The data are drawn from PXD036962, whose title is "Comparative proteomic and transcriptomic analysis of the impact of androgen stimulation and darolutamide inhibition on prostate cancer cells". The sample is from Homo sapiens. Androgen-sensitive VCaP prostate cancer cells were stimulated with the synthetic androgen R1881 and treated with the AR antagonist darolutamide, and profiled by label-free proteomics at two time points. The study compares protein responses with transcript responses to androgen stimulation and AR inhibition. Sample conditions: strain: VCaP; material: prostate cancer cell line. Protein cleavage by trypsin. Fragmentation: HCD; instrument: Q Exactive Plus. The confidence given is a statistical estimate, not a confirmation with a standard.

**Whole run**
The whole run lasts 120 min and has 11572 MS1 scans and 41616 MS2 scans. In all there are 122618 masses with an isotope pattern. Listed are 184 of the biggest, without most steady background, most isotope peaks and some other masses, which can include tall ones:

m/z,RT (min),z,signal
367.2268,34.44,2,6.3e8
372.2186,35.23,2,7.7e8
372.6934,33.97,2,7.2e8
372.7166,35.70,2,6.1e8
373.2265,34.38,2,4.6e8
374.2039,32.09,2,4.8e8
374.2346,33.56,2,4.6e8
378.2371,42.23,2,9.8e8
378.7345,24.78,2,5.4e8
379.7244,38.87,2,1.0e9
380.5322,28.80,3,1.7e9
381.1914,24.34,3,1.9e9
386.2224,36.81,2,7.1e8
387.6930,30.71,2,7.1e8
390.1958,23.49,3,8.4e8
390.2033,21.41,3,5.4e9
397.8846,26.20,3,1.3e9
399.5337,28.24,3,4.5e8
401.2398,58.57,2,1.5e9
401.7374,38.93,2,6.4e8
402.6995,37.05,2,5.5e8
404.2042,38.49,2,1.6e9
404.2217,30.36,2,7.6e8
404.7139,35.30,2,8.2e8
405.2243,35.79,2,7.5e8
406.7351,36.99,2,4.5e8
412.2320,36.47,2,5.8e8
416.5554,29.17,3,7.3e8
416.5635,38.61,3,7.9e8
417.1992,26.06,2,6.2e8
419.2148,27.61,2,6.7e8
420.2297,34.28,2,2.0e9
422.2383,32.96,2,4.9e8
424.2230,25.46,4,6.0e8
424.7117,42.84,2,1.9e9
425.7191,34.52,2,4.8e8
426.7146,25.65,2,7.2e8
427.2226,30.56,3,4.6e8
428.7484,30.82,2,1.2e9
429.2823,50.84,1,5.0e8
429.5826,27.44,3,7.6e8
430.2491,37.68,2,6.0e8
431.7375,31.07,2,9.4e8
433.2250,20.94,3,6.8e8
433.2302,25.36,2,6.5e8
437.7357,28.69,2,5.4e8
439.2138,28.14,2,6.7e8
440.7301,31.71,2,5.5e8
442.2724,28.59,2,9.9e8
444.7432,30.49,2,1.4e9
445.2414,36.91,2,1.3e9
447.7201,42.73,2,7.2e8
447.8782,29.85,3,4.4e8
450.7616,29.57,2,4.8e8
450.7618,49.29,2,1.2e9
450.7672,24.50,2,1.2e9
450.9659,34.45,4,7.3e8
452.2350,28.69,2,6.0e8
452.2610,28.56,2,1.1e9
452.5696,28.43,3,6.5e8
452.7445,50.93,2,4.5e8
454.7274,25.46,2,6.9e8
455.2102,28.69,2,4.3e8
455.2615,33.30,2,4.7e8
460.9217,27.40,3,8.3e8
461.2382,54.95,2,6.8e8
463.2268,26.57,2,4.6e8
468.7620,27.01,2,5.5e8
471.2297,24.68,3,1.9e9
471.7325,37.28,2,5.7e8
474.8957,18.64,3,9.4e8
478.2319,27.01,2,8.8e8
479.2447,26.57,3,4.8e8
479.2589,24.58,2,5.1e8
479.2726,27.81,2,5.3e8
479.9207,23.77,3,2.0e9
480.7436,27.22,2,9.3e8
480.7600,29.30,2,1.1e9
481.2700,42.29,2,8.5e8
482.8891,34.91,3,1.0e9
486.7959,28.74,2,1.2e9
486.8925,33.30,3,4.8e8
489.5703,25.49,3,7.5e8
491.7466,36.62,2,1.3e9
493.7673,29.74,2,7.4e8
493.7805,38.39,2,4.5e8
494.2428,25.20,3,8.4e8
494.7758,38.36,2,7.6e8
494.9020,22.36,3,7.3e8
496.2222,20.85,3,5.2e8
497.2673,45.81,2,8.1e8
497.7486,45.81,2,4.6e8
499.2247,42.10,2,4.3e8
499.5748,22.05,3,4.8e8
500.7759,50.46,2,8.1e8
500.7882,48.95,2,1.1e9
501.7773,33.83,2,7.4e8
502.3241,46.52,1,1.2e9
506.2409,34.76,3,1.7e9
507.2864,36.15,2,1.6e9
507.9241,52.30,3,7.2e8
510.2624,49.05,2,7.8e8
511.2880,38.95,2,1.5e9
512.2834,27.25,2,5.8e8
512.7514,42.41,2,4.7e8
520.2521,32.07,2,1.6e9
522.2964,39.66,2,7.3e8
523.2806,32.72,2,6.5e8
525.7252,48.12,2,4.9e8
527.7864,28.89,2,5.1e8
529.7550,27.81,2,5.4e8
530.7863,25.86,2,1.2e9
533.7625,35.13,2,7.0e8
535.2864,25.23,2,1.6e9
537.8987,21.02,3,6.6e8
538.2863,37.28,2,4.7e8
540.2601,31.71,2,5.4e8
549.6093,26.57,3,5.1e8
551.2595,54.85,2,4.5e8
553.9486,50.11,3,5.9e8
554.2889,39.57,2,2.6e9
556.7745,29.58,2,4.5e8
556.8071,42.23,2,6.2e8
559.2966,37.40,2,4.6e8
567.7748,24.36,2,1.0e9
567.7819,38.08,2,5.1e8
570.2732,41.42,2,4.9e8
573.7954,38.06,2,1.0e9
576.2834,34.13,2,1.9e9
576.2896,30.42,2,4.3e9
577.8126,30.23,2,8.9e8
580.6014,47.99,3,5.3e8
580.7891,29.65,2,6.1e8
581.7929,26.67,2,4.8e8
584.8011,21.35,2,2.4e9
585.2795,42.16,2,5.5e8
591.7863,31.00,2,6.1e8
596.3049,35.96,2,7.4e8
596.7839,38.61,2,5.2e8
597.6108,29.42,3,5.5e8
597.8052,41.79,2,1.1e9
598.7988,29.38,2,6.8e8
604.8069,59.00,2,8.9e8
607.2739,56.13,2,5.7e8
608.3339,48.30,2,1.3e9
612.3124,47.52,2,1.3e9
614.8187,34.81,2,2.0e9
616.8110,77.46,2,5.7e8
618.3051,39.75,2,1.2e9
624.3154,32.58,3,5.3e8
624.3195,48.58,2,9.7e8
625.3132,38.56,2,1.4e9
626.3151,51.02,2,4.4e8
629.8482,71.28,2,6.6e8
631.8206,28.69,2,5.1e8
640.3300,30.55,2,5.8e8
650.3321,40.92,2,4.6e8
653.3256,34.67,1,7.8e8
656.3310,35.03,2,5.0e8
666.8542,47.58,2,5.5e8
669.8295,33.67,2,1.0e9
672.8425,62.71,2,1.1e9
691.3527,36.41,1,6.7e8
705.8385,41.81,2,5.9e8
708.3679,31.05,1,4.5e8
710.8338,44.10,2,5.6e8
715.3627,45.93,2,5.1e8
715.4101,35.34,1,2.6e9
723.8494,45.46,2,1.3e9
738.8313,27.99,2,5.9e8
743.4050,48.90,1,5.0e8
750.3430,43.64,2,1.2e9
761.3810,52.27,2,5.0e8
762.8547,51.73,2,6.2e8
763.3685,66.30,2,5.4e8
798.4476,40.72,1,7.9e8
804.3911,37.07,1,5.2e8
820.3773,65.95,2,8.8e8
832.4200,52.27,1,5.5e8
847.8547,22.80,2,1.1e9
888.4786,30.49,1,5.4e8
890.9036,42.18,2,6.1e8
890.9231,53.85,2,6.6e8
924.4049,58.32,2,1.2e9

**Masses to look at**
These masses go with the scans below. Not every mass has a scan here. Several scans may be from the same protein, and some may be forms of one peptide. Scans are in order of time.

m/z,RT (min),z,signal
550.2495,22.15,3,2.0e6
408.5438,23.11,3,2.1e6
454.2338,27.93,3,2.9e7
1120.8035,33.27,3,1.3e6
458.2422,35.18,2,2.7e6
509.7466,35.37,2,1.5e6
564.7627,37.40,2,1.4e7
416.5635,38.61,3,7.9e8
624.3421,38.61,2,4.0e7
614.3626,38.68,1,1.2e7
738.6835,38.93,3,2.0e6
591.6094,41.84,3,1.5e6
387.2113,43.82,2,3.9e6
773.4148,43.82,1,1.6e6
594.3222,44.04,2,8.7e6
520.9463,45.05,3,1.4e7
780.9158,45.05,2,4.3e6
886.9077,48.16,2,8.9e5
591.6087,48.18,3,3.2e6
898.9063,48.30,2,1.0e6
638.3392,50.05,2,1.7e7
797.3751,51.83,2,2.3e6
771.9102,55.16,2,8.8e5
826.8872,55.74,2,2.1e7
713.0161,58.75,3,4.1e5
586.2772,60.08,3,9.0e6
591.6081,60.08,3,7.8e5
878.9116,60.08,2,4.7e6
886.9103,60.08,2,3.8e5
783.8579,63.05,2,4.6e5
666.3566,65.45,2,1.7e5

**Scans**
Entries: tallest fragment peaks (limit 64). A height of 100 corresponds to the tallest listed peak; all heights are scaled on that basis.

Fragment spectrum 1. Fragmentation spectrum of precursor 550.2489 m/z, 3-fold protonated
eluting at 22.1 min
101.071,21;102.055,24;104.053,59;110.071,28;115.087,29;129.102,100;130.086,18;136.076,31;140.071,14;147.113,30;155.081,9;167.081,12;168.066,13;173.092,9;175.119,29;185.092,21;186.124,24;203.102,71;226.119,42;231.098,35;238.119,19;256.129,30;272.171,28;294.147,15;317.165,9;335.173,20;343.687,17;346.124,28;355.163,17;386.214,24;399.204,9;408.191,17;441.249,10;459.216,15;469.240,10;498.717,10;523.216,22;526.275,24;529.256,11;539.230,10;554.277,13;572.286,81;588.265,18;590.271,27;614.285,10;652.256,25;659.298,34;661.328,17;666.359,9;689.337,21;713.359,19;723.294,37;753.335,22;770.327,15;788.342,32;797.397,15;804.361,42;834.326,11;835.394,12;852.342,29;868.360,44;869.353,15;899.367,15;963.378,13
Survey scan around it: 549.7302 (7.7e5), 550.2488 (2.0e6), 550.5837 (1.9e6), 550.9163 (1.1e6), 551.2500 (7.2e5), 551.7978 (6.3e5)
Proposed sequence: MGKPSAPQEAEDNM(+15.99)K, probability 0.99
Protein: LEM domain-containing protein 2 (LEMD2, Q8NC56)
Annotation: imm(Q) = 101.07 | imm(E) = 102.06 | imm(M) = 104.05 | y1-H2O = 129.10 | y1-NH3 = 130.09 | y1 = 147.11 | PSA-H2O internal = 238.12 | PSA internal = 256.13 | y2 = 294.15 | b3 = 317.17 | b7(2+) = 335.17 | PQE internal = 355.16 | b8(2+) = 399.20 | y3 = 408.19 | y4-CH4SO = 459.22 | y4 = 523.22 | y9(2+) = 539.23 | b6-H2O = 554.28 | b6 = 572.29 | y5-CH4SO = 588.27 | y5 = 652.26 | y6-CH4SO = 659.30 | y6 = 723.29 | y7-CH4SO = 788.34 | b8 = 797.40 | y7-H2O = 834.33 | y7 = 852.34 | y8-NH3 = 963.38

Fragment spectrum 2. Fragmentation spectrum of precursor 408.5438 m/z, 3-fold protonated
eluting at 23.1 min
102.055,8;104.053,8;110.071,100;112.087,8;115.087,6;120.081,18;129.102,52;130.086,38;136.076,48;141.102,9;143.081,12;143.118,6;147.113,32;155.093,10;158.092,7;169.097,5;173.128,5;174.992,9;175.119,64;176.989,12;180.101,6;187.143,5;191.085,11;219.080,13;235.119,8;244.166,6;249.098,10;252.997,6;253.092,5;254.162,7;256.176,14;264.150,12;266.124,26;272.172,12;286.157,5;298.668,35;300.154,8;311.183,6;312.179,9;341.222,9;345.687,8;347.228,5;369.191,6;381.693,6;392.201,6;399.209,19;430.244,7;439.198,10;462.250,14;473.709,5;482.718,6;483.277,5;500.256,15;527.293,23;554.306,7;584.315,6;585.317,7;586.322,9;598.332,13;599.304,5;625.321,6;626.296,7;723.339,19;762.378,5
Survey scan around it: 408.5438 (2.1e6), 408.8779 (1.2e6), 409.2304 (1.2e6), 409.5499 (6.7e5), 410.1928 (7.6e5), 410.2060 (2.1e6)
Proposed sequence: HQPVHYDSIK, probability 0.99
Protein: tRNA-dihydrouridine(20a/20b) synthase [NAD(P)+]-like (DUS4L, O95620)
Annotation: imm(H) = 110.07 | y1-H2O = 129.10 | y1-NH3 = 130.09 | imm(Y) = 136.08 | y1 = 147.11 | b2-NH3 = 249.10 | b2 = 266.12 | b5(2+) = 300.15 | y3 = 347.23 | b6(2+) = 381.69 | b7(2+) = 439.20 | b4 = 462.25 | b8-H2O(2+) = 473.71 | b8(2+) = 482.72 | b5 = 599.30 | y5 = 625.32 | b6 = 762.38

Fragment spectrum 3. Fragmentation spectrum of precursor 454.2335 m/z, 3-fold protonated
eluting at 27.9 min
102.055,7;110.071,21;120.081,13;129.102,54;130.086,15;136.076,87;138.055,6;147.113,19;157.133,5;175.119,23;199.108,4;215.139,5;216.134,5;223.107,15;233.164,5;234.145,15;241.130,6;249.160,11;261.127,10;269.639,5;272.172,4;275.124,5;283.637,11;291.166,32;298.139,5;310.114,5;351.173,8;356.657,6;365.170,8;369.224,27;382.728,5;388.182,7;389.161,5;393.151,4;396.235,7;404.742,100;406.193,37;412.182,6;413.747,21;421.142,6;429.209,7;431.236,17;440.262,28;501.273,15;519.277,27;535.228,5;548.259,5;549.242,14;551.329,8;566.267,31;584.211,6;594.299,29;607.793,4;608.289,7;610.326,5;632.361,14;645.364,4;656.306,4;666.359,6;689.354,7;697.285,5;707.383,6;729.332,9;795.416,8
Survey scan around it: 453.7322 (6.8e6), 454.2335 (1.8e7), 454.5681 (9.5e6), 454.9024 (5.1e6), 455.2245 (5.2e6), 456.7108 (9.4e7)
Proposed sequence: KQGDHYILN(+0.98)GSK, probability 0.99
Protein: Isobutyryl-CoA dehydrogenase, mitochondrial (ACAD8, Q9UKU7)
Annotation: imm(H) = 110.07 | b2-H2O(2+) = 120.08 | y1-H2O = 129.10 | y1-NH3 = 130.09 | imm(Y) = 136.08 | y1 = 147.11 | y2-H2O = 216.13 | y2 = 234.15 | b5-NH3(2+) = 275.12 | b5(2+) = 283.64 | y3 = 291.17 | GDH internal = 310.11 | b6-NH3(2+) = 356.66 | b6(2+) = 365.17 | y4-H2O = 388.18 | y4 = 406.19 | b4-NH3 = 412.18 | b4 = 429.21 | y5 = 519.28 | b5-H2O = 548.26 | b5-NH3 = 549.24 | b5 = 566.27 | b11(2+) = 607.79 | y11-NH3(2+) = 608.29 | y6 = 632.36 | b6 = 729.33

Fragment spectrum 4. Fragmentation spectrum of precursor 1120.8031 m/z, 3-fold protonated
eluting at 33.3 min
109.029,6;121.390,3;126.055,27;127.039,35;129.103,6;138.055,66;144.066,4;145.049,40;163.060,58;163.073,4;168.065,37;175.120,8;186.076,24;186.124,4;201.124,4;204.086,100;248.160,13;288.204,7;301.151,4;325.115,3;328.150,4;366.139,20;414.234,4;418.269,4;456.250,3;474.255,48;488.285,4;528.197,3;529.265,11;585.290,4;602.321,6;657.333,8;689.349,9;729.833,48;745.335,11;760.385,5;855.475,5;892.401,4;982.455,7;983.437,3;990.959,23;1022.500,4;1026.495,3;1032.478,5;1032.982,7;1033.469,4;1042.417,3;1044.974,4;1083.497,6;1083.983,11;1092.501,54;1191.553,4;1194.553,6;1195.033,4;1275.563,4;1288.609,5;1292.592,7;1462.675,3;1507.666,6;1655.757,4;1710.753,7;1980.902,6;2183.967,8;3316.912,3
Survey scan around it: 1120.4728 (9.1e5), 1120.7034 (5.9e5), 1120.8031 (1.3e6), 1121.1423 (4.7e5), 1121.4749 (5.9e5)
Proposed sequence: GKDLDTDFTNN(+1378.48)ASQPETK as its M+1 isotope, probability 0.90
Protein: Carboxypeptidase D (CPD, O75976)
Annotation: y1-H2O = 129.10 | HexNAc fragment oxonium = 138.06 | HexNAc fragment oxonium = 144.07 | HexNAc-2H2O oxonium = 168.07 | HexNAc-H2O oxonium = 186.08 | b2 = 186.12 | HexNAc oxonium = 204.09 | y2 = 248.16 | b3 = 301.15 | PET internal = 328.15 | HexHexNAc oxonium = 366.14 | b4 = 414.23 | y4-H2O = 456.25 | y4 = 474.26 | Hex2HexNAc oxonium = 528.20 | b5 = 529.27 | y5-NH3 = 585.29 | y5 = 602.32 | y6 = 689.35 | b7 = 745.34 | y7 = 760.39 | b8 = 892.40 | Y0(2+) = 990.96 | Y1(2+) = 1092.50 | b12-NH3 = 1275.56 | b14 = 1507.67 | Y0 = 1980.90

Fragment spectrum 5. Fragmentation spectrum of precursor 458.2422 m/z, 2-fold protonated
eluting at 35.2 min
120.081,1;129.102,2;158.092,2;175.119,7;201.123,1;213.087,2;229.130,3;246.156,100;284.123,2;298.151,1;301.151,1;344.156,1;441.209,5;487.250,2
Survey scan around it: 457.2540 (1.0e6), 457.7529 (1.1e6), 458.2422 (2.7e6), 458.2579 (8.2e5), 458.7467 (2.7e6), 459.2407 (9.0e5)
Proposed sequence: LDISPQDK, probability 0.60; alternatively another sequence or form, probability 0.40
Protein: Patatin-like phospholipase domain-containing protein 4 (PNPLA4, P41247), if the peptide is right
Annotation: y1-H2O = 129.10 | a2 = 201.12 | y4 = 487.25

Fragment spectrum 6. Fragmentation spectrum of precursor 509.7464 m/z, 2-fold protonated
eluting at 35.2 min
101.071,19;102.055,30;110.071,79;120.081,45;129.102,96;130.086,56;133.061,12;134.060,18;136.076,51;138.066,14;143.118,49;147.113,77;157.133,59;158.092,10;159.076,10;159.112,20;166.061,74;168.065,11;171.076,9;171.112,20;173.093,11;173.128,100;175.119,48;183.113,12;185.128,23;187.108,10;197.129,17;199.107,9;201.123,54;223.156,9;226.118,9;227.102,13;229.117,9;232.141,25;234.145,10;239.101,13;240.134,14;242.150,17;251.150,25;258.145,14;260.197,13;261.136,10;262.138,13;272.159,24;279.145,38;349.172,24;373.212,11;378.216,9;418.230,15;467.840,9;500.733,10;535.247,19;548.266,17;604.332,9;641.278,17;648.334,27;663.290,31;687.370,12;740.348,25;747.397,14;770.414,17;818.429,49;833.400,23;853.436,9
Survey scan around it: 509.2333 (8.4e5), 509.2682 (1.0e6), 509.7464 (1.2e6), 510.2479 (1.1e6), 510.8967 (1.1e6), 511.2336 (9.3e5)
Proposed sequence: (+27.99)-HLVYESDK, probability 0.90
Protein: Reticulocalbin-1 (RCN1, Q15293)
Annotation: imm(E) = 102.06 | imm(H) = 110.07 | y1-H2O = 129.10 | y1-NH3 = 130.09 | imm(Y) = 136.08 | a1 = 138.07 | y1 = 147.11 | b1 = 166.06 | a2 = 251.15 | b2-H2O = 261.14 | y2 = 262.14 | b2 = 279.15 | y3 = 349.17 | b3 = 378.22 | y5 = 641.28 | y6 = 740.35 | y7 = 853.44

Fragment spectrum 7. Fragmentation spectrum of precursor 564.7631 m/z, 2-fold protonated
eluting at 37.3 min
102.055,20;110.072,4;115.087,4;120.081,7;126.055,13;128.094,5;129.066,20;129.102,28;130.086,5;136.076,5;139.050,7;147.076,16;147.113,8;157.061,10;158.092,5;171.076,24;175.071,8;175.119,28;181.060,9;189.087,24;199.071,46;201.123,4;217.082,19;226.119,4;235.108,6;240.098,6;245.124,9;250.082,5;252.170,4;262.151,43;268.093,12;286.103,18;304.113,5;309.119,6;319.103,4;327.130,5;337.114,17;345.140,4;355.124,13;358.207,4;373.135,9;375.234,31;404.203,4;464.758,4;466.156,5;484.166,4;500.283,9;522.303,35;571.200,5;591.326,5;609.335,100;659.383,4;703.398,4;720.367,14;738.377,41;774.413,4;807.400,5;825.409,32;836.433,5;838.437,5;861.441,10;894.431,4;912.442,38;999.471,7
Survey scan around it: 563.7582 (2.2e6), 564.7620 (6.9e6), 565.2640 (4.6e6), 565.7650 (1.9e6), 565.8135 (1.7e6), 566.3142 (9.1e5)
Proposed sequence: ESSSESFISR, probability 0.99
Protein: Rabankyrin-5 (ANKFY1, Q9P2R3)
Annotation: a1 = 102.06 | imm(F) = 120.08 | SS-CO internal = 147.08 | SS-H2O internal = 157.06 | y1-NH3 = 158.09 | SS internal = 175.07 | y1 = 175.12 | a2 = 189.09 | b2-H2O = 199.07 | IS internal = 201.12 | b2 = 217.08 | SF internal = 235.11 | y2-NH3 = 245.12 | y2 = 262.15 | b3-H2O = 286.10 | b3 = 304.11 | y3-NH3 = 358.21 | b4-H2O = 373.14 | y3 = 375.23 | y7-H2O(2+) = 404.20 | y4 = 522.30 | y5-H2O = 591.33 | y5 = 609.34 | y6-H2O = 720.37 | y6 = 738.38 | y7-H2O = 807.40 | y7 = 825.41 | y8-H2O = 894.43 | y8 = 912.44 | y9 = 999.47

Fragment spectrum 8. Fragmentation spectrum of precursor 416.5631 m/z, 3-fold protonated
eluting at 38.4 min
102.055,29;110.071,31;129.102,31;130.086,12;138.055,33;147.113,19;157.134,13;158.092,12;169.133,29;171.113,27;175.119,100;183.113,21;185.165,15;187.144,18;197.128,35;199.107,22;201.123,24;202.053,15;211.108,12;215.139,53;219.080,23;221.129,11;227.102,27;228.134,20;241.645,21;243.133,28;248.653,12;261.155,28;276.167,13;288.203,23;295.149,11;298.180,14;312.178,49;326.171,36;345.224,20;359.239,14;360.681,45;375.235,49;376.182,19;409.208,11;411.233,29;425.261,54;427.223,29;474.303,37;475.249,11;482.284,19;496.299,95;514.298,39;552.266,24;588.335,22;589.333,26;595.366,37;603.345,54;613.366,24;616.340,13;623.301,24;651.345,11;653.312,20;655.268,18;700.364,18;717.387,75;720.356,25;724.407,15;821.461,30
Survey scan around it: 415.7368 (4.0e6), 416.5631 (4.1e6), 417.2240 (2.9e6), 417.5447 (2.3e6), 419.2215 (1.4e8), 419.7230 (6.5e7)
Proposed sequence: TPVEPEVAIHR, probability 0.99
Protein: Small ribosomal subunit protein uS10 (RPS20, P60866)
Annotation: imm(E) = 102.06 | imm(H) = 110.07 | y1-NH3 = 158.09 | a2 = 171.11 | y1 = 175.12 | b2 = 199.11 | y4(2+) = 248.65 | y2-NH3 = 295.15 | b3 = 298.18 | y2 = 312.18 | PVE internal = 326.17 | b4-H2O = 409.21 | y7(2+) = 411.23 | y3 = 425.26 | b4 = 427.22 | y4 = 496.30 | PVEPE internal = 552.27 | y5 = 595.37 | b6 = 653.31 | y6 = 724.41 | y7 = 821.46

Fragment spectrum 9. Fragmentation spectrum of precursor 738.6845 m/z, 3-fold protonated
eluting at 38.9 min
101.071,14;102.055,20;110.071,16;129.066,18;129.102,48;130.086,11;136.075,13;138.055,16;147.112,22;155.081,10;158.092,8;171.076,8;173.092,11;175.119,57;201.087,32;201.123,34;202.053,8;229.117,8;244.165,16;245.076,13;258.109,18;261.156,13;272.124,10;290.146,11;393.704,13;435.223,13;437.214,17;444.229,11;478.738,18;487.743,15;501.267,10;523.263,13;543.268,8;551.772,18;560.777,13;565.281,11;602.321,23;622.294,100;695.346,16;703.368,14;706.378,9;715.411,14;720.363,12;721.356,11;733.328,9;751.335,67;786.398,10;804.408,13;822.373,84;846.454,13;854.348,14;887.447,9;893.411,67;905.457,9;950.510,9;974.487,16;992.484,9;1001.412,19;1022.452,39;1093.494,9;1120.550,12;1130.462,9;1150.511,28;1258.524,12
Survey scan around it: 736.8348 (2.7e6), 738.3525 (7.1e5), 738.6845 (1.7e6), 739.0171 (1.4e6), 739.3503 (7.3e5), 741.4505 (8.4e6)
Proposed sequence: KAEATTTTTSAGAEAAEGQFDR as its M+1 isotope, probability 0.99
Protein: Carboxypeptidase D (CPD, O75976)
Annotation: imm(Q) = 101.07 | imm(E) = 102.06 | AG internal = 129.07 | AT-H2O internal = 155.08 | y1-NH3 = 158.09 | AT internal = 173.09 | y1 = 175.12 | AE internal = 201.09 | GAE internal = 258.11 | AEA internal = 272.12 | y2 = 290.15 | b8-H2O(2+) = 393.70 | y3 = 437.21 | b9-H2O(2+) = 444.23 | b10-H2O(2+) = 487.74 | b5 = 501.27 | b11-H2O(2+) = 523.26 | b12-H2O(2+) = 551.77 | b12(2+) = 560.78 | y5 = 622.29 | b7 = 703.37 | y6-H2O = 733.33 | y6 = 751.34 | b8-H2O = 786.40 | b8 = 804.41 | y7 = 822.37 | b9-H2O = 887.45 | y8 = 893.41 | b9 = 905.46 | b10-H2O = 974.49 | b10 = 992.48 | y9 = 1022.45 | y10 = 1093.49 | b12 = 1120.55 | y11 = 1150.51

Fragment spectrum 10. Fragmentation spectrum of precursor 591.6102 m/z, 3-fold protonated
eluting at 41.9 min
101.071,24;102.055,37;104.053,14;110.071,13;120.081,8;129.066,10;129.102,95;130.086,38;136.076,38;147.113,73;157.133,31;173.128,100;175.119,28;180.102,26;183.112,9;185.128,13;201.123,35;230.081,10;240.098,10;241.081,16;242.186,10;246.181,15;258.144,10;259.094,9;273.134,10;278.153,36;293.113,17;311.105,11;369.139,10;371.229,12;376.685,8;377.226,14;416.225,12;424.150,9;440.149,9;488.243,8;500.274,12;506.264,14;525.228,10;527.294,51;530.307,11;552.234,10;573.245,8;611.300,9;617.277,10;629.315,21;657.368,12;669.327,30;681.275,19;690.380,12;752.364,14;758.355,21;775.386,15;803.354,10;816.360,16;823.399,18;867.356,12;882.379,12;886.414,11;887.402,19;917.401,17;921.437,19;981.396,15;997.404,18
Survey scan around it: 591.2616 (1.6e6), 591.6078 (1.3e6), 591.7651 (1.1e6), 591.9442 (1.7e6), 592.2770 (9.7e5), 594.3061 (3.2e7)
Proposed sequence: KLEEEEQAM(+15.99)YEMVK, probability 0.99
Protein: LEM domain-containing protein 2 (LEMD2, Q8NC56)
Annotation: imm(Q) = 101.07 | imm(E) = 102.06 | imm(M) = 104.05 | y1-H2O = 129.10 | y1-NH3 = 130.09 | imm(Y) = 136.08 | y1 = 147.11 | b2 = 242.19 | y2 = 246.18 | b3 = 371.23 | y3 = 377.23 | M(+15.99)YE internal = 440.15 | b4 = 500.27 | y4 = 506.26 | b5-H2O = 611.30 | b5 = 629.32 | y5 = 669.33 | y6-CH4SO = 752.36 | b6 = 758.36 | y6 = 816.36 | y7-CH4SO = 823.40 | b7 = 886.41 | y7 = 887.40

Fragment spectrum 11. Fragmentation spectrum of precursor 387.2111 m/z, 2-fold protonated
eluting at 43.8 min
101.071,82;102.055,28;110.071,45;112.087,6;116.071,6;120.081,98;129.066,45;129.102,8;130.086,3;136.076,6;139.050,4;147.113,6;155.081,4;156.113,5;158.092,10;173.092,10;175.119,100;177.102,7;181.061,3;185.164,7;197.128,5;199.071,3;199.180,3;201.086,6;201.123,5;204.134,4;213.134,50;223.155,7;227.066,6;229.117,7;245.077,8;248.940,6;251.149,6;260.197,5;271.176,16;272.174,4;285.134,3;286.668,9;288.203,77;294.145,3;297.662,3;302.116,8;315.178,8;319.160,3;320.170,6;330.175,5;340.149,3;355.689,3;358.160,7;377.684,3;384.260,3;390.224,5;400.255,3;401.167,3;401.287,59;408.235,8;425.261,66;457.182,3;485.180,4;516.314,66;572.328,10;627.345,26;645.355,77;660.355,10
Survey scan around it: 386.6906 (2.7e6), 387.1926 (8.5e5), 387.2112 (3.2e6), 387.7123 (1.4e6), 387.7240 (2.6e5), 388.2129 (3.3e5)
Proposed sequence: GAEDLLR, probability 0.99
Protein: Sorting nexin-15 (SNX15, Q9NRS6)
Annotation: a2 = 101.07 | imm(E) = 102.06 | imm(R-NH3) = 112.09 | b2 = 129.07 | y1-NH3 = 158.09 | AE-CO internal = 173.09 | y1 = 175.12 | AE internal = 201.09 | DL-CO internal = 201.12 | ED-H2O internal = 227.07 | DL internal = 229.12 | ED internal = 245.08 | y2-NH3 = 271.18 | y2 = 288.20 | EDL-H2O internal = 340.15 | EDL internal = 358.16 | y3-NH3 = 384.26 | y3 = 401.29 | y4 = 516.31 | y5-H2O = 627.35 | y5 = 645.36

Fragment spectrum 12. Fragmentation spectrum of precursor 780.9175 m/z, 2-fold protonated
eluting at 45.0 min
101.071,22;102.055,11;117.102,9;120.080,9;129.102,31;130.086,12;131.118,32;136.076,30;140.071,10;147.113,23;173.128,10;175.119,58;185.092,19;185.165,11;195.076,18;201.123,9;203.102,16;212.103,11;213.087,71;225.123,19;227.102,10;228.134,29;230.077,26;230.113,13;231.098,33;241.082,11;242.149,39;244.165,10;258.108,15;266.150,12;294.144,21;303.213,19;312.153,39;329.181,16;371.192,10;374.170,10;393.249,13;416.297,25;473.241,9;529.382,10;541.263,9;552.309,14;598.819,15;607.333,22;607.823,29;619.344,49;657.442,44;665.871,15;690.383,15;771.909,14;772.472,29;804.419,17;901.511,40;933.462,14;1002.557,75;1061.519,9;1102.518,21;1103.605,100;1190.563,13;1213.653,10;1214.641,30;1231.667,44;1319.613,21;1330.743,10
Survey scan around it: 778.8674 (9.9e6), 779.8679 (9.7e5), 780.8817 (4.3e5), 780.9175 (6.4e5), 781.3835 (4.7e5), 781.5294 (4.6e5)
Proposed sequence: ETVQTTEDQILKR, probability 0.99
Protein: Vinculin (VCL, P18206)
Annotation: imm(Q) = 101.07 | a1 = 102.06 | TV-CO internal = 173.13 | y1 = 175.12 | TV internal = 201.12 | a2 = 203.10 | QT-H2O internal = 212.10 | b2-H2O = 213.09 | VQ internal = 228.13 | QT internal = 230.11 | b2 = 231.10 | y2 = 303.21 | b3-H2O = 312.15 | TVQ internal = 329.18 | y3 = 416.30 | y4 = 529.38 | b5-H2O = 541.26 | y9(2+) = 552.31 | y10-H2O(2+) = 607.33 | y10-NH3(2+) = 607.82 | y5 = 657.44 | y11(2+) = 665.87 | p-H2O(2+) = 771.91 | y6 = 772.47 | y7 = 901.51 | y8 = 1002.56 | y9 = 1103.61 | y10-H2O = 1213.65 | y10-NH3 = 1214.64 | y10 = 1231.67 | y11 = 1330.74
Looks chimeric with: LQEEQENAPEFVK, charge 2, m/z 780.88; its peaks: y1 = 147.11 | b2 = 242.15 | b3 = 371.19 | y3 = 393.25 | y5 = 619.34 | y6 = 690.38 | y10 = 1190.56 | y11 = 1319.61

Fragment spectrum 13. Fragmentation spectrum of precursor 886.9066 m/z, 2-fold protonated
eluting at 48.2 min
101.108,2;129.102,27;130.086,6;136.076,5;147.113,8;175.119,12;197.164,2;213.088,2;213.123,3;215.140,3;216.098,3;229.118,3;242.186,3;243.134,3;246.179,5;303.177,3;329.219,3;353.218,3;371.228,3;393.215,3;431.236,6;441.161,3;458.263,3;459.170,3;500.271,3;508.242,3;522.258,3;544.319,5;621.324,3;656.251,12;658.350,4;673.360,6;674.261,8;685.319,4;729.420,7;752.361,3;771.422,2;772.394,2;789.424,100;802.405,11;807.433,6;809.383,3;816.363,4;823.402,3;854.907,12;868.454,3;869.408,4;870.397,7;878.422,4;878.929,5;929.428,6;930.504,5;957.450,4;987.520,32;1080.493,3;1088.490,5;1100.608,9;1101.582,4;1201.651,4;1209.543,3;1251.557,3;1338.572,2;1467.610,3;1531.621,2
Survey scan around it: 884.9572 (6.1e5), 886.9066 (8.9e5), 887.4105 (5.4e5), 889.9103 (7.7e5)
The same neutral mass as scan 10, in a different charge state, but 6 min later. A modification may sit on another residue here, which would move the fragments between the two sites. Shared peaks include scan 10's b2, b3, b4, y1, y2 and y6.
Proposed sequence: KLEEEEQAMYEM(+15.99)VK, probability 0.99
Protein: LEM domain-containing protein 2 (LEMD2, Q8NC56)
Annotation: a1 = 101.11 | y1-H2O = 129.10 | y1-NH3 = 130.09 | imm(Y) = 136.08 | y1 = 147.11 | b2 = 242.19 | y2 = 246.18 | y3-CH4SO = 329.22 | b3-H2O = 353.22 | b3 = 371.23 | y3 = 393.22 | y4-CH4SO = 458.26 | b4 = 500.27 | y4 = 522.26 | y5-CH4SO = 621.32 | y5 = 685.32 | y6-CH4SO = 752.36 | y6 = 816.36 | y7-CH4SO = 823.40 | p-CH4SO(2+) = 854.91 | b8 = 957.45 | b9 = 1088.49 | y10-CH4SO = 1209.54 | b10 = 1251.56 | y12 = 1531.62

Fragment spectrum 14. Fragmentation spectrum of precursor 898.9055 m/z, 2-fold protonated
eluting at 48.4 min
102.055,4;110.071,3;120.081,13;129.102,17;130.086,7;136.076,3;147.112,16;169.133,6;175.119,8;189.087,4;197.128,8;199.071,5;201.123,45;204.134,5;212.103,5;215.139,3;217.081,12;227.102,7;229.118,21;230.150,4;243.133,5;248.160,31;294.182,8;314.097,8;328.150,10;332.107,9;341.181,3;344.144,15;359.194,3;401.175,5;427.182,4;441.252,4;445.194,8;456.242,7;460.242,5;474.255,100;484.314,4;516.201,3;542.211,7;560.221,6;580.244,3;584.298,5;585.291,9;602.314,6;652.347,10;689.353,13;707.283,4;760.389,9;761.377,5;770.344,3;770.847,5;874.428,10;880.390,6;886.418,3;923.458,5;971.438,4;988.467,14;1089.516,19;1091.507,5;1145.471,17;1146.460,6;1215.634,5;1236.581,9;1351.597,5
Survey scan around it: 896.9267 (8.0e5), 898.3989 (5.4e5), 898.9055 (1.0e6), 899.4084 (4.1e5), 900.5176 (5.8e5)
Proposed sequence: DLDTDFTNNASQPETK as its M+1 isotope, probability 0.99
Protein: Carboxypeptidase D (CPD, O75976)
Annotation: imm(E) = 102.06 | imm(F) = 120.08 | y1-H2O = 129.10 | y1-NH3 = 130.09 | y1 = 147.11 | DT-CO internal = 189.09 | DT-H2O internal = 199.07 | a2 = 201.12 | DT internal = 217.08 | PE internal = 227.10 | b2 = 229.12 | y2-H2O = 230.15 | y2 = 248.16 | DTD-H2O internal = 314.10 | PET internal = 328.15 | DTD internal = 332.11 | b3 = 344.14 | y3-H2O = 359.19 | TNNA internal = 401.18 | b4-H2O = 427.18 | b4 = 445.19 | y4-H2O = 456.24 | y4 = 474.26 | b5-H2O = 542.21 | b5 = 560.22 | y5-H2O = 584.30 | y5-NH3 = 585.29 | y5 = 602.31 | y6 = 689.35 | b6 = 707.28 | y7 = 760.39 | y8 = 874.43 | y9-NH3 = 971.44 | y9 = 988.47 | y10 = 1089.52 | y11 = 1236.58 | y12 = 1351.60

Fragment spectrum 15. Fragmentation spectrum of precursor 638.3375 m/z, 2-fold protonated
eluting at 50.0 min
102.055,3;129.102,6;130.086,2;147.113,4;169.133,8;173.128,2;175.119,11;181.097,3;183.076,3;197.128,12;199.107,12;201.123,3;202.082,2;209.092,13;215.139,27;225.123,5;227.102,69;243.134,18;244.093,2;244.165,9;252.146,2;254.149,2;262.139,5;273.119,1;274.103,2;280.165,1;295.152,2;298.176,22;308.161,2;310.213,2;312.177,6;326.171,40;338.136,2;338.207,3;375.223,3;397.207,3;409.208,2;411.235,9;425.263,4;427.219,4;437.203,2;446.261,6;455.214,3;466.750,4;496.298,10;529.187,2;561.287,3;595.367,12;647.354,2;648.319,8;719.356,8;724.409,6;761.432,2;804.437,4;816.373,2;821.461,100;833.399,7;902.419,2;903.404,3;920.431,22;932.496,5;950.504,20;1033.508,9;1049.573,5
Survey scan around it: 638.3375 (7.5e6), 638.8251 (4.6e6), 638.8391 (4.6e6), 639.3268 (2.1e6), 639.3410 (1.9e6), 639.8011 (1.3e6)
Relative to scan 8, this peptide measures about 27.99 Da heavier. Recurring here: scan 8's y1, y2, y3, y4, y5, y6, y7 and y7(2+). Shifted by that mass: scan 8's b2 to 227.10, b3 to 326.17, b4 to 455.21.
Proposed sequence: (+27.99)-TPVEPEVAIHR, probability 0.85; alternatively another sequence or form, probability 0.15
Protein: Small ribosomal subunit protein uS10 (RPS20, P60866)
Annotation: a1 = 102.06 | PV-CO internal = 169.13 | y1 = 175.12 | PV internal = 197.13 | a2 = 199.11 | b2-H2O = 209.09 | b2 = 227.10 | y2-NH3 = 295.15 | a3 = 298.18 | b3-H2O = 308.16 | y2 = 312.18 | b3 = 326.17 | PEVA internal = 397.21 | y7(2+) = 411.24 | y3 = 425.26 | a4 = 427.22 | b4-H2O = 437.20 | b4 = 455.21 | y8-H2O(2+) = 466.75 | y4 = 496.30 | y5 = 595.37 | PEVAIH internal = 647.35 | y6 = 724.41 | y7-NH3 = 804.44 | y7 = 821.46 | b8-H2O = 833.40 | y8-H2O = 932.50 | y8 = 950.50 | y9 = 1049.57

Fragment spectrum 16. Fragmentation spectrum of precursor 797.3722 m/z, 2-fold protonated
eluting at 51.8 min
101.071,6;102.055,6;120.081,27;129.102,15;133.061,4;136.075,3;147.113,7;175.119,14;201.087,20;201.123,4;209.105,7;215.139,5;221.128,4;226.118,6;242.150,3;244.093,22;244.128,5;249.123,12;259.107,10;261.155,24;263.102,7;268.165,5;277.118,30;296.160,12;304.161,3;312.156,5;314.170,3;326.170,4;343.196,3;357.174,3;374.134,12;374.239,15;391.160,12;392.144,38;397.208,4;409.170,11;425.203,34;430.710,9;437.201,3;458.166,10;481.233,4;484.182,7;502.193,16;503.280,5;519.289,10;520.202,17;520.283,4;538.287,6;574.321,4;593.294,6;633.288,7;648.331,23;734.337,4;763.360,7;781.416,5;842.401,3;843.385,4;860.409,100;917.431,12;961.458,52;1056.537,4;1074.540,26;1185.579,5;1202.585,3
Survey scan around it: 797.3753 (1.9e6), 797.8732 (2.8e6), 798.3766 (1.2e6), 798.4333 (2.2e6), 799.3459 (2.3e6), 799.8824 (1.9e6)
Proposed sequence: (+27.99)-TFDQLTPDESKER, probability 0.85; alternatively another sequence or form, probability 0.15
Protein: Reticulocalbin-1 (RCN1, Q15293)
Annotation: imm(Q) = 101.07 | a1 = 102.06 | imm(F) = 120.08 | y1 = 175.12 | LT internal = 215.14 | QL internal = 242.15 | DQ internal = 244.09 | a2 = 249.12 | b2-H2O = 259.11 | FD internal = 263.10 | b2 = 277.12 | y2 = 304.16 | QLT internal = 343.20 | DQL internal = 357.17 | b3-H2O = 374.13 | FDQ internal = 391.16 | b3 = 392.14 | y7(2+) = 430.71 | y8(2+) = 481.23 | b4-H2O = 502.19 | y4 = 519.29 | b4 = 520.20 | y10-NH3(2+) = 593.29 | b5 = 633.29 | y5 = 648.33 | b6 = 734.34 | y6 = 763.36 | y7-H2O = 842.40 | y7-NH3 = 843.39 | y7 = 860.41 | y8 = 961.46 | y9-H2O = 1056.54 | y9 = 1074.54 | y10-NH3 = 1185.58

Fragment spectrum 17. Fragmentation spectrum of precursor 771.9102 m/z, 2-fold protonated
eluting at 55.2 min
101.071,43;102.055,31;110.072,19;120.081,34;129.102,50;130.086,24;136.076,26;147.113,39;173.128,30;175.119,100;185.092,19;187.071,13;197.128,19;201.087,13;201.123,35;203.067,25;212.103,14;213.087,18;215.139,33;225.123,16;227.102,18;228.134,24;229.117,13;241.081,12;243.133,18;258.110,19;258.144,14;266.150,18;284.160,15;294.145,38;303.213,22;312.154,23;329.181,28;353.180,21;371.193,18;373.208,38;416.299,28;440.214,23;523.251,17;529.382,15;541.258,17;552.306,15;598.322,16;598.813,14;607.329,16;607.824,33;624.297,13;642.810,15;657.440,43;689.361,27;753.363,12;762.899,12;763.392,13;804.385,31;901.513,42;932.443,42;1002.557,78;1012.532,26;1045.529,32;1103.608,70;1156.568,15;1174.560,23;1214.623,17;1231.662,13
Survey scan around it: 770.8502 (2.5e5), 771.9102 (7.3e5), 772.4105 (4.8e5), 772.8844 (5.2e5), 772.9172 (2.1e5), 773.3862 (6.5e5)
Proposed sequence: E(-18.01)TVQTTEDQILKR, probability 0.45; alternatively ET(-18.01)VQTTEDQILKR, probability 0.45
Too few site-determining ions to place the modification firmly.
Protein: Vinculin (VCL, P18206)
Annotation, taking the likeliest candidate: imm(Q) = 101.07 | imm(E) = 102.06 | TV-CO internal = 173.13 | y1 = 175.12 | a2 = 185.09 | TV internal = 201.12 | b2 = 213.09 | VQ internal = 228.13 | a3 = 284.16 | b3-H2O = 294.15 | y2 = 303.21 | b3 = 312.15 | TVQ internal = 329.18 | y3 = 416.30 | b4 = 440.21 | b5-H2O = 523.25 | y4 = 529.38 | b5 = 541.26 | y9(2+) = 552.31 | y10-H2O(2+) = 607.33 | y10-NH3(2+) = 607.82 | b6-H2O = 624.30 | y5 = 657.44 | p-H2O(2+) = 762.90 | p-NH3(2+) = 763.39 | y7 = 901.51 | y8 = 1002.56 | y9 = 1103.61 | y10 = 1231.66

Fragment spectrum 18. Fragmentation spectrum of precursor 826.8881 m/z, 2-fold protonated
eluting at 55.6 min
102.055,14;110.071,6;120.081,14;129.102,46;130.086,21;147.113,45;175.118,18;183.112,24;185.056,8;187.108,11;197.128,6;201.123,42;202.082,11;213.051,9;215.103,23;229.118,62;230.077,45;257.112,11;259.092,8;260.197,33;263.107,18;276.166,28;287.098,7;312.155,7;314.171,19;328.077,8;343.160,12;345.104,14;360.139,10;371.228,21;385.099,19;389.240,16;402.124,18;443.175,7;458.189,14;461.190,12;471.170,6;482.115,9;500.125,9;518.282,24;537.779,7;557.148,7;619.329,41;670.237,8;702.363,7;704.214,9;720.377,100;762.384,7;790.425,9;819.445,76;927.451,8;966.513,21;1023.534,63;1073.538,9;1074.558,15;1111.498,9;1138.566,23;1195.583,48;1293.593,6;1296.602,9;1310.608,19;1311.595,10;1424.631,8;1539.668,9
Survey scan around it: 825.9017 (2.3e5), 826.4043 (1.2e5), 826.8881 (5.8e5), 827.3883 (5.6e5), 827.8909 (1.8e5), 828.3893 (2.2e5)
Proposed sequence: IDNDGDGFVTTEELK, probability 0.99
Protein: Reticulocalbin-1 (RCN1, Q15293)
Annotation: imm(E) = 102.06 | imm(F) = 120.08 | y1-H2O = 129.10 | y1-NH3 = 130.09 | y1 = 147.11 | a2 = 201.12 | DN-CO internal = 202.08 | b2 = 229.12 | DN internal = 230.08 | EE internal = 259.09 | y2 = 260.20 | NDG internal = 287.10 | b3 = 343.16 | DND internal = 345.10 | TEE internal = 360.14 | y3-H2O = 371.23 | y3 = 389.24 | DNDG internal = 402.12 | b4 = 458.19 | TTEE internal = 461.19 | y4 = 518.28 | y5 = 619.33 | b7-NH3 = 670.24 | y6-H2O = 702.36 | y6 = 720.38 | y7 = 819.45 | y8 = 966.51 | y9 = 1023.53 | y10 = 1138.57 | y11 = 1195.58 | y12-NH3 = 1293.59 | y12 = 1310.61 | y14 = 1539.67

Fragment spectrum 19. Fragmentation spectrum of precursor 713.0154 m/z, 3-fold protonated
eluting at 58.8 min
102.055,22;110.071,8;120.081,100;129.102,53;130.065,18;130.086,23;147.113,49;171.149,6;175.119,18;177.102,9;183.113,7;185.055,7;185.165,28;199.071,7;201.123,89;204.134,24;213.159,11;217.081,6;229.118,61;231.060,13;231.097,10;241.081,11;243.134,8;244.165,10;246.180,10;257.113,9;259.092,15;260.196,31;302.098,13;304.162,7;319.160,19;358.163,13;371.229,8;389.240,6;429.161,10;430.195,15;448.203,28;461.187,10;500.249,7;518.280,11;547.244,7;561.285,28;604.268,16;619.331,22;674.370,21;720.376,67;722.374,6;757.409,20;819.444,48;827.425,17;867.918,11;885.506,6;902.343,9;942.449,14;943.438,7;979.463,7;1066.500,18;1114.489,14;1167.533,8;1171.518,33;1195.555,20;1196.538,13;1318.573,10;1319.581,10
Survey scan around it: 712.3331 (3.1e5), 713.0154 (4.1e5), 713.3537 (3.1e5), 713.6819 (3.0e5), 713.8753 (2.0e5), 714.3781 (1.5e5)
Against scan 18, the neutral mass is about 484.26 Da heavier. Shared peaks include scan 18's y1, y2, y3, y4, y5, y6 and y7. Shifted by that mass: that scan's b3 to 827.43 (b7 here), b4 to 942.45 (b8 here).
Proposed sequence: IVDRIDN(+0.98)DGDGFVTTEELK, probability 0.95
Protein: Reticulocalbin-1 (RCN1, Q15293)
Annotation: imm(E) = 102.06 | imm(F) = 120.08 | y1-H2O = 129.10 | y1-NH3 = 130.09 | y1 = 147.11 | VT-H2O internal = 183.11 | a2 = 185.17 | VT internal = 201.12 | b2 = 213.16 | ID internal = 229.12 | DN(+0.98) internal = 231.06 | TE internal = 231.10 | EE-H2O internal = 241.08 | EL internal = 243.13 | EE internal = 259.09 | y2 = 260.20 | y3-H2O = 371.23 | y3 = 389.24 | TTEE internal = 461.19 | DRID internal = 500.25 | y4 = 518.28 | y5 = 619.33 | y6 = 720.38 | y7 = 819.44 | b7 = 827.43 | b8 = 942.45 | b10 = 1114.49 | b11 = 1171.52 | b12 = 1318.57 | b12+i = 1319.58

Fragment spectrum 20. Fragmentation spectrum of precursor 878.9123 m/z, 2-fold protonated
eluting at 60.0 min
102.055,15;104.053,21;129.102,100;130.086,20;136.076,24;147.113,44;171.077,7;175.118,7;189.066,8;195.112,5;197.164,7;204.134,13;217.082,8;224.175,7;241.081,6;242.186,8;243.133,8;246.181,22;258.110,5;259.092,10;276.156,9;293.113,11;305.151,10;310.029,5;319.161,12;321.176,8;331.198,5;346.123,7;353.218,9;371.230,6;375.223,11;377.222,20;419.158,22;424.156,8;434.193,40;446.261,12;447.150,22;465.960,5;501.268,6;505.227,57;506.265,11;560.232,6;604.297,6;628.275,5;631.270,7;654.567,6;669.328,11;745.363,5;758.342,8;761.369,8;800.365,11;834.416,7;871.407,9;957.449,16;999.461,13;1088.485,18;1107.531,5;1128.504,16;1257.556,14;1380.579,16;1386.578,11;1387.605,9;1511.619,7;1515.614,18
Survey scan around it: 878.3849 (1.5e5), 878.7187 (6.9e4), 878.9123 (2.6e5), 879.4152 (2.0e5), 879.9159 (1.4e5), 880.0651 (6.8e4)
Compared with scan 13, the neutral mass is about 15.99 Da lighter. Recurring here: that scan's b2, b3, b8, b9, y1 and y2. Moved by the same mass: that scan's y3 to 377.22, y4 to 506.27, y5 to 669.33, y6 to 800.37, y12 to 1515.61.
Proposed sequence: KLEEEEQAMYEMVK, probability 0.99
Protein: LEM domain-containing protein 2 (LEMD2, Q8NC56)
Annotation: imm(E) = 102.06 | imm(M) = 104.05 | y1-H2O = 129.10 | y1-NH3 = 130.09 | imm(Y) = 136.08 | y1 = 147.11 | b2-H2O = 224.18 | EE-H2O internal = 241.08 | b2 = 242.19 | LE internal = 243.13 | y2 = 246.18 | EQ internal = 258.11 | EE internal = 259.09 | YE internal = 293.11 | b3-H2O = 353.22 | b3 = 371.23 | y3 = 377.22 | MYE internal = 424.16 | y4 = 506.27 | y5 = 669.33 | b6 = 758.34 | y6 = 800.37 | y7 = 871.41 | b8 = 957.45 | y8 = 999.46 | b9 = 1088.49 | y9 = 1128.50 | y10 = 1257.56 | b11 = 1380.58 | y11 = 1386.58 | b12 = 1511.62 | y12 = 1515.61

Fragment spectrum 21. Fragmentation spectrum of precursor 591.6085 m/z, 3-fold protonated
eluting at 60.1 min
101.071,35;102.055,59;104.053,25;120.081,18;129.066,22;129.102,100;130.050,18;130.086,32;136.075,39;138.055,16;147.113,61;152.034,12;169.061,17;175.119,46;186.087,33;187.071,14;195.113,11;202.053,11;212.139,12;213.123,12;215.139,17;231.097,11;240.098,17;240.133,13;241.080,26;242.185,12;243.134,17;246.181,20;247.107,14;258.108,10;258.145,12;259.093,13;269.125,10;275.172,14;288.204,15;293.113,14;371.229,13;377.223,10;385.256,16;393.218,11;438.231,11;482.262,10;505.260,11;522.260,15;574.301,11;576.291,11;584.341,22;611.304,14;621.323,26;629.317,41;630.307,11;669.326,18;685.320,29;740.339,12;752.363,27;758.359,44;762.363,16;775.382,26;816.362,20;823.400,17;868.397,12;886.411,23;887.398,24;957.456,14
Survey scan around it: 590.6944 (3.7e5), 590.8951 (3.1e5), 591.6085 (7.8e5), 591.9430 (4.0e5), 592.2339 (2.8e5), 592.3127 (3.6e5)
The same neutral mass as scan 13, in a different charge state, but 12 min later. The peaks in common include scan 13's b3, b8, y1, y2, y3, y4, y5 and y6.
Proposed sequence: KLEEEEQAMYEM(+15.99)VK, probability 0.95; alternatively KLEEEEQAM(+15.99)YEMVK, probability 0.05
Too few site-determining ions to place the modification firmly.
Protein: LEM domain-containing protein 2 (LEMD2, Q8NC56)
Annotation, taking the likeliest candidate: imm(Q) = 101.07 | imm(E) = 102.06 | imm(M) = 104.05 | y1-H2O = 129.10 | y1-NH3 = 130.09 | imm(Y) = 136.08 | y1 = 147.11 | b2 = 242.19 | y2 = 246.18 | b3 = 371.23 | y3 = 393.22 | b4-H2O = 482.26 | y4 = 522.26 | b5-H2O = 611.30 | y5-CH4SO = 621.32 | b5 = 629.32 | y5 = 685.32 | b6-H2O = 740.34 | y6-CH4SO = 752.36 | b6 = 758.36 | y6 = 816.36 | y7-CH4SO = 823.40 | b7-H2O = 868.40 | b7 = 886.41 | y7 = 887.40 | b8 = 957.46

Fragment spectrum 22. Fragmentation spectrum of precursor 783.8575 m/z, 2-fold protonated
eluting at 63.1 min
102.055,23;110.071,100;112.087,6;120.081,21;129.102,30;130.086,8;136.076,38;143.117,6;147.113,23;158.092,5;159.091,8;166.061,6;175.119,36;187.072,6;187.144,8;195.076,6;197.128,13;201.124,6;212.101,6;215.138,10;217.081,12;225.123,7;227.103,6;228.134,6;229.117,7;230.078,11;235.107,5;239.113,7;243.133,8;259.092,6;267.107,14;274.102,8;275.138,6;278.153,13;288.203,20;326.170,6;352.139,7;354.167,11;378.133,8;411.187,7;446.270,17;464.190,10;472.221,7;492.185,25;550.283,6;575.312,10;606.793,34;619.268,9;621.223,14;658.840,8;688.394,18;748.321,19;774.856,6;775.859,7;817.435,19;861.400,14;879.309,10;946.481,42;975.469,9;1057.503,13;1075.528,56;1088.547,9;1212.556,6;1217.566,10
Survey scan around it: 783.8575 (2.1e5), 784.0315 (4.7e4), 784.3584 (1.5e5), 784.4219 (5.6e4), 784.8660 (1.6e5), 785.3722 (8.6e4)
Proposed sequence: (+27.99)-YYHEEELESALR, probability 0.90
Protein: Carboxypeptidase D (CPD, O75976)
Annotation: imm(E) = 102.06 | imm(H) = 110.07 | imm(R-NH3) = 112.09 | imm(Y) = 136.08 | y1-NH3 = 158.09 | y1 = 175.12 | EL-CO internal = 215.14 | ES internal = 217.08 | EL-H2O internal = 225.12 | HE-CO internal = 239.11 | EL internal = 243.13 | EE internal = 259.09 | HE internal = 267.11 | y2 = 288.20 | y4 = 446.27 | a3 = 464.19 | b3 = 492.19 | y5 = 575.31 | y10(2+) = 606.79 | b4 = 621.22 | y6 = 688.39 | p-H2O(2+) = 774.86 | y7 = 817.44 | b6 = 879.31 | y8 = 946.48 | y9-H2O = 1057.50 | y9 = 1075.53

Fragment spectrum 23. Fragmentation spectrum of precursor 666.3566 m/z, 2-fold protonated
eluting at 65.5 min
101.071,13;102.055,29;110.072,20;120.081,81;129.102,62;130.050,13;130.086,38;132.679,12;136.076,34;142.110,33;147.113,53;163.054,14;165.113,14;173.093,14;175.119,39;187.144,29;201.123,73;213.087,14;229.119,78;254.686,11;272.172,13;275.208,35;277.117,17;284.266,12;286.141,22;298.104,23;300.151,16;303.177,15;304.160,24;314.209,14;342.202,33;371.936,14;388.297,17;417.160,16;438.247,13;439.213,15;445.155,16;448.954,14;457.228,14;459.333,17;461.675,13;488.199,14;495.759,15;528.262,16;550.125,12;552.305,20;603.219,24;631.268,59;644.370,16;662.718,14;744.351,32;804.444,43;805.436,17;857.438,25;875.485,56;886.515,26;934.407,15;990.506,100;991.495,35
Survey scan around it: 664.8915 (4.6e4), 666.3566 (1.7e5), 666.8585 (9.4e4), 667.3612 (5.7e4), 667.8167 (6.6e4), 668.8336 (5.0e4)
Proposed sequence: (+27.99)-SLLDASEEAIKK, probability 0.75; alternatively S(+27.99)LLDASEEAIKK, probability 0.05; alternatively another sequence or form, probability 0.20
Too few site-determining ions to place the modification firmly.
Protein: Vinculin (VCL, P18206)
Annotation, taking the likeliest candidate: imm(E) = 102.06 | y1-H2O = 129.10 | y1-NH3 = 130.09 | y1 = 147.11 | a2 = 201.12 | b2 = 229.12 | y2 = 275.21 | a3 = 314.21 | b3 = 342.20 | y3 = 388.30 | ASEE internal = 417.16 | y8(2+) = 438.25 | b4-H2O = 439.21 | b4 = 457.23 | y4 = 459.33 | y9(2+) = 495.76 | b5 = 528.26 | y10(2+) = 552.31 | b7 = 744.35 | y7 = 804.44 | y8 = 875.49 | y9 = 990.51

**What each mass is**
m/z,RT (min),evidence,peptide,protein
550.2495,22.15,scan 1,MGKPSAPQEAEDNM(+15.99)K,LEMD2
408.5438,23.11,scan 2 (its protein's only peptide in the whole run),HQPVHYDSIK,DUS4L (rests on one peptide)
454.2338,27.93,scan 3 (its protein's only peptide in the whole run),KQGDHYILN(+0.98)GSK,ACAD8 (rests on one peptide)
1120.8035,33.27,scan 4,GKDLDTDFTNN(+1378.48)ASQPETK as its M+1 isotope,CPD
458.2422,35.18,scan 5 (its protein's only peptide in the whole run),LDISPQDK (uncertain),"PNPLA4, if the peptide is right (rests on one peptide)"
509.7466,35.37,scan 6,(+27.99)-HLVYESDK,RCN1
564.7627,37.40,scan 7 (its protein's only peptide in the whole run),ESSSESFISR,ANKFY1 (rests on one peptide)
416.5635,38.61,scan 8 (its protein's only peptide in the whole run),TPVEPEVAIHR,RPS20 (rests on one peptide)
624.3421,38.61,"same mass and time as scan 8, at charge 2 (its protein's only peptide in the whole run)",TPVEPEVAIHR,RPS20 (rests on one peptide)
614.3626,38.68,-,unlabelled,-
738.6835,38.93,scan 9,KAEATTTTTSAGAEAAEGQFDR as its M+1 isotope,CPD
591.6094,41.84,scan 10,KLEEEEQAM(+15.99)YEMVK,LEMD2
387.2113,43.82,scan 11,GAEDLLR,SNX15
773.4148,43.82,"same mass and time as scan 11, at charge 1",GAEDLLR,SNX15
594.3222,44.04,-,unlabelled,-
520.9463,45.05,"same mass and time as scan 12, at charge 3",ETVQTTEDQILKR,VCL
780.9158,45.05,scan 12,ETVQTTEDQILKR,VCL
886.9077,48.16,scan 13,KLEEEEQAMYEM(+15.99)VK,LEMD2
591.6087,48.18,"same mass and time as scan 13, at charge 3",KLEEEEQAMYEM(+15.99)VK,LEMD2
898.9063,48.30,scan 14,DLDTDFTNNASQPETK as its M+1 isotope,CPD
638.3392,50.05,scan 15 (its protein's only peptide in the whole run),(+27.99)-TPVEPEVAIHR,RPS20 (rests on one peptide)
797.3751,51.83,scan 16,(+27.99)-TFDQLTPDESKER,RCN1
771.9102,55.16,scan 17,E(-18.01)TVQTTEDQILKR (site uncertain),VCL
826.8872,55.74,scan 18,IDNDGDGFVTTEELK,RCN1
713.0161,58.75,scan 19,IVDRIDN(+0.98)DGDGFVTTEELK,RCN1
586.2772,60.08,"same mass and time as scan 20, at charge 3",KLEEEEQAMYEMVK,LEMD2
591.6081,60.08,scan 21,KLEEEEQAMYEM(+15.99)VK (site uncertain),LEMD2
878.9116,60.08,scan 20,KLEEEEQAMYEMVK,LEMD2
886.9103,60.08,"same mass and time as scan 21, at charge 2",KLEEEEQAMYEM(+15.99)VK (site uncertain),LEMD2
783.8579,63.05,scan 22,(+27.99)-YYHEEELESALR,CPD
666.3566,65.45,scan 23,(+27.99)-SLLDASEEAIKK (site uncertain),VCL

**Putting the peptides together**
- Scans 1, 10, 13, 20 and 21: 2 peptides of LEM domain-containing protein 2 (LEMD2, Q8NC56). These scans cover residues 233-247 and 403-416 of its 503 residues.
- Scans 4, 9, 14 and 22: 4 peptides of Carboxypeptidase D (CPD, O75976). These scans cover residues 36-69 and 1060-1077 of its 1380 residues.
- Scans 6, 16, 18 and 19: 4 peptides of Reticulocalbin-1 (RCN1, Q15293). These scans cover residues 71-83, 87-105 and 287-294 of its 331 residues.
- Scans 12, 17 and 23: 2 peptides of Vinculin (VCL, P18206). These scans cover residues 60-72 and 721-732 of its 1134 residues.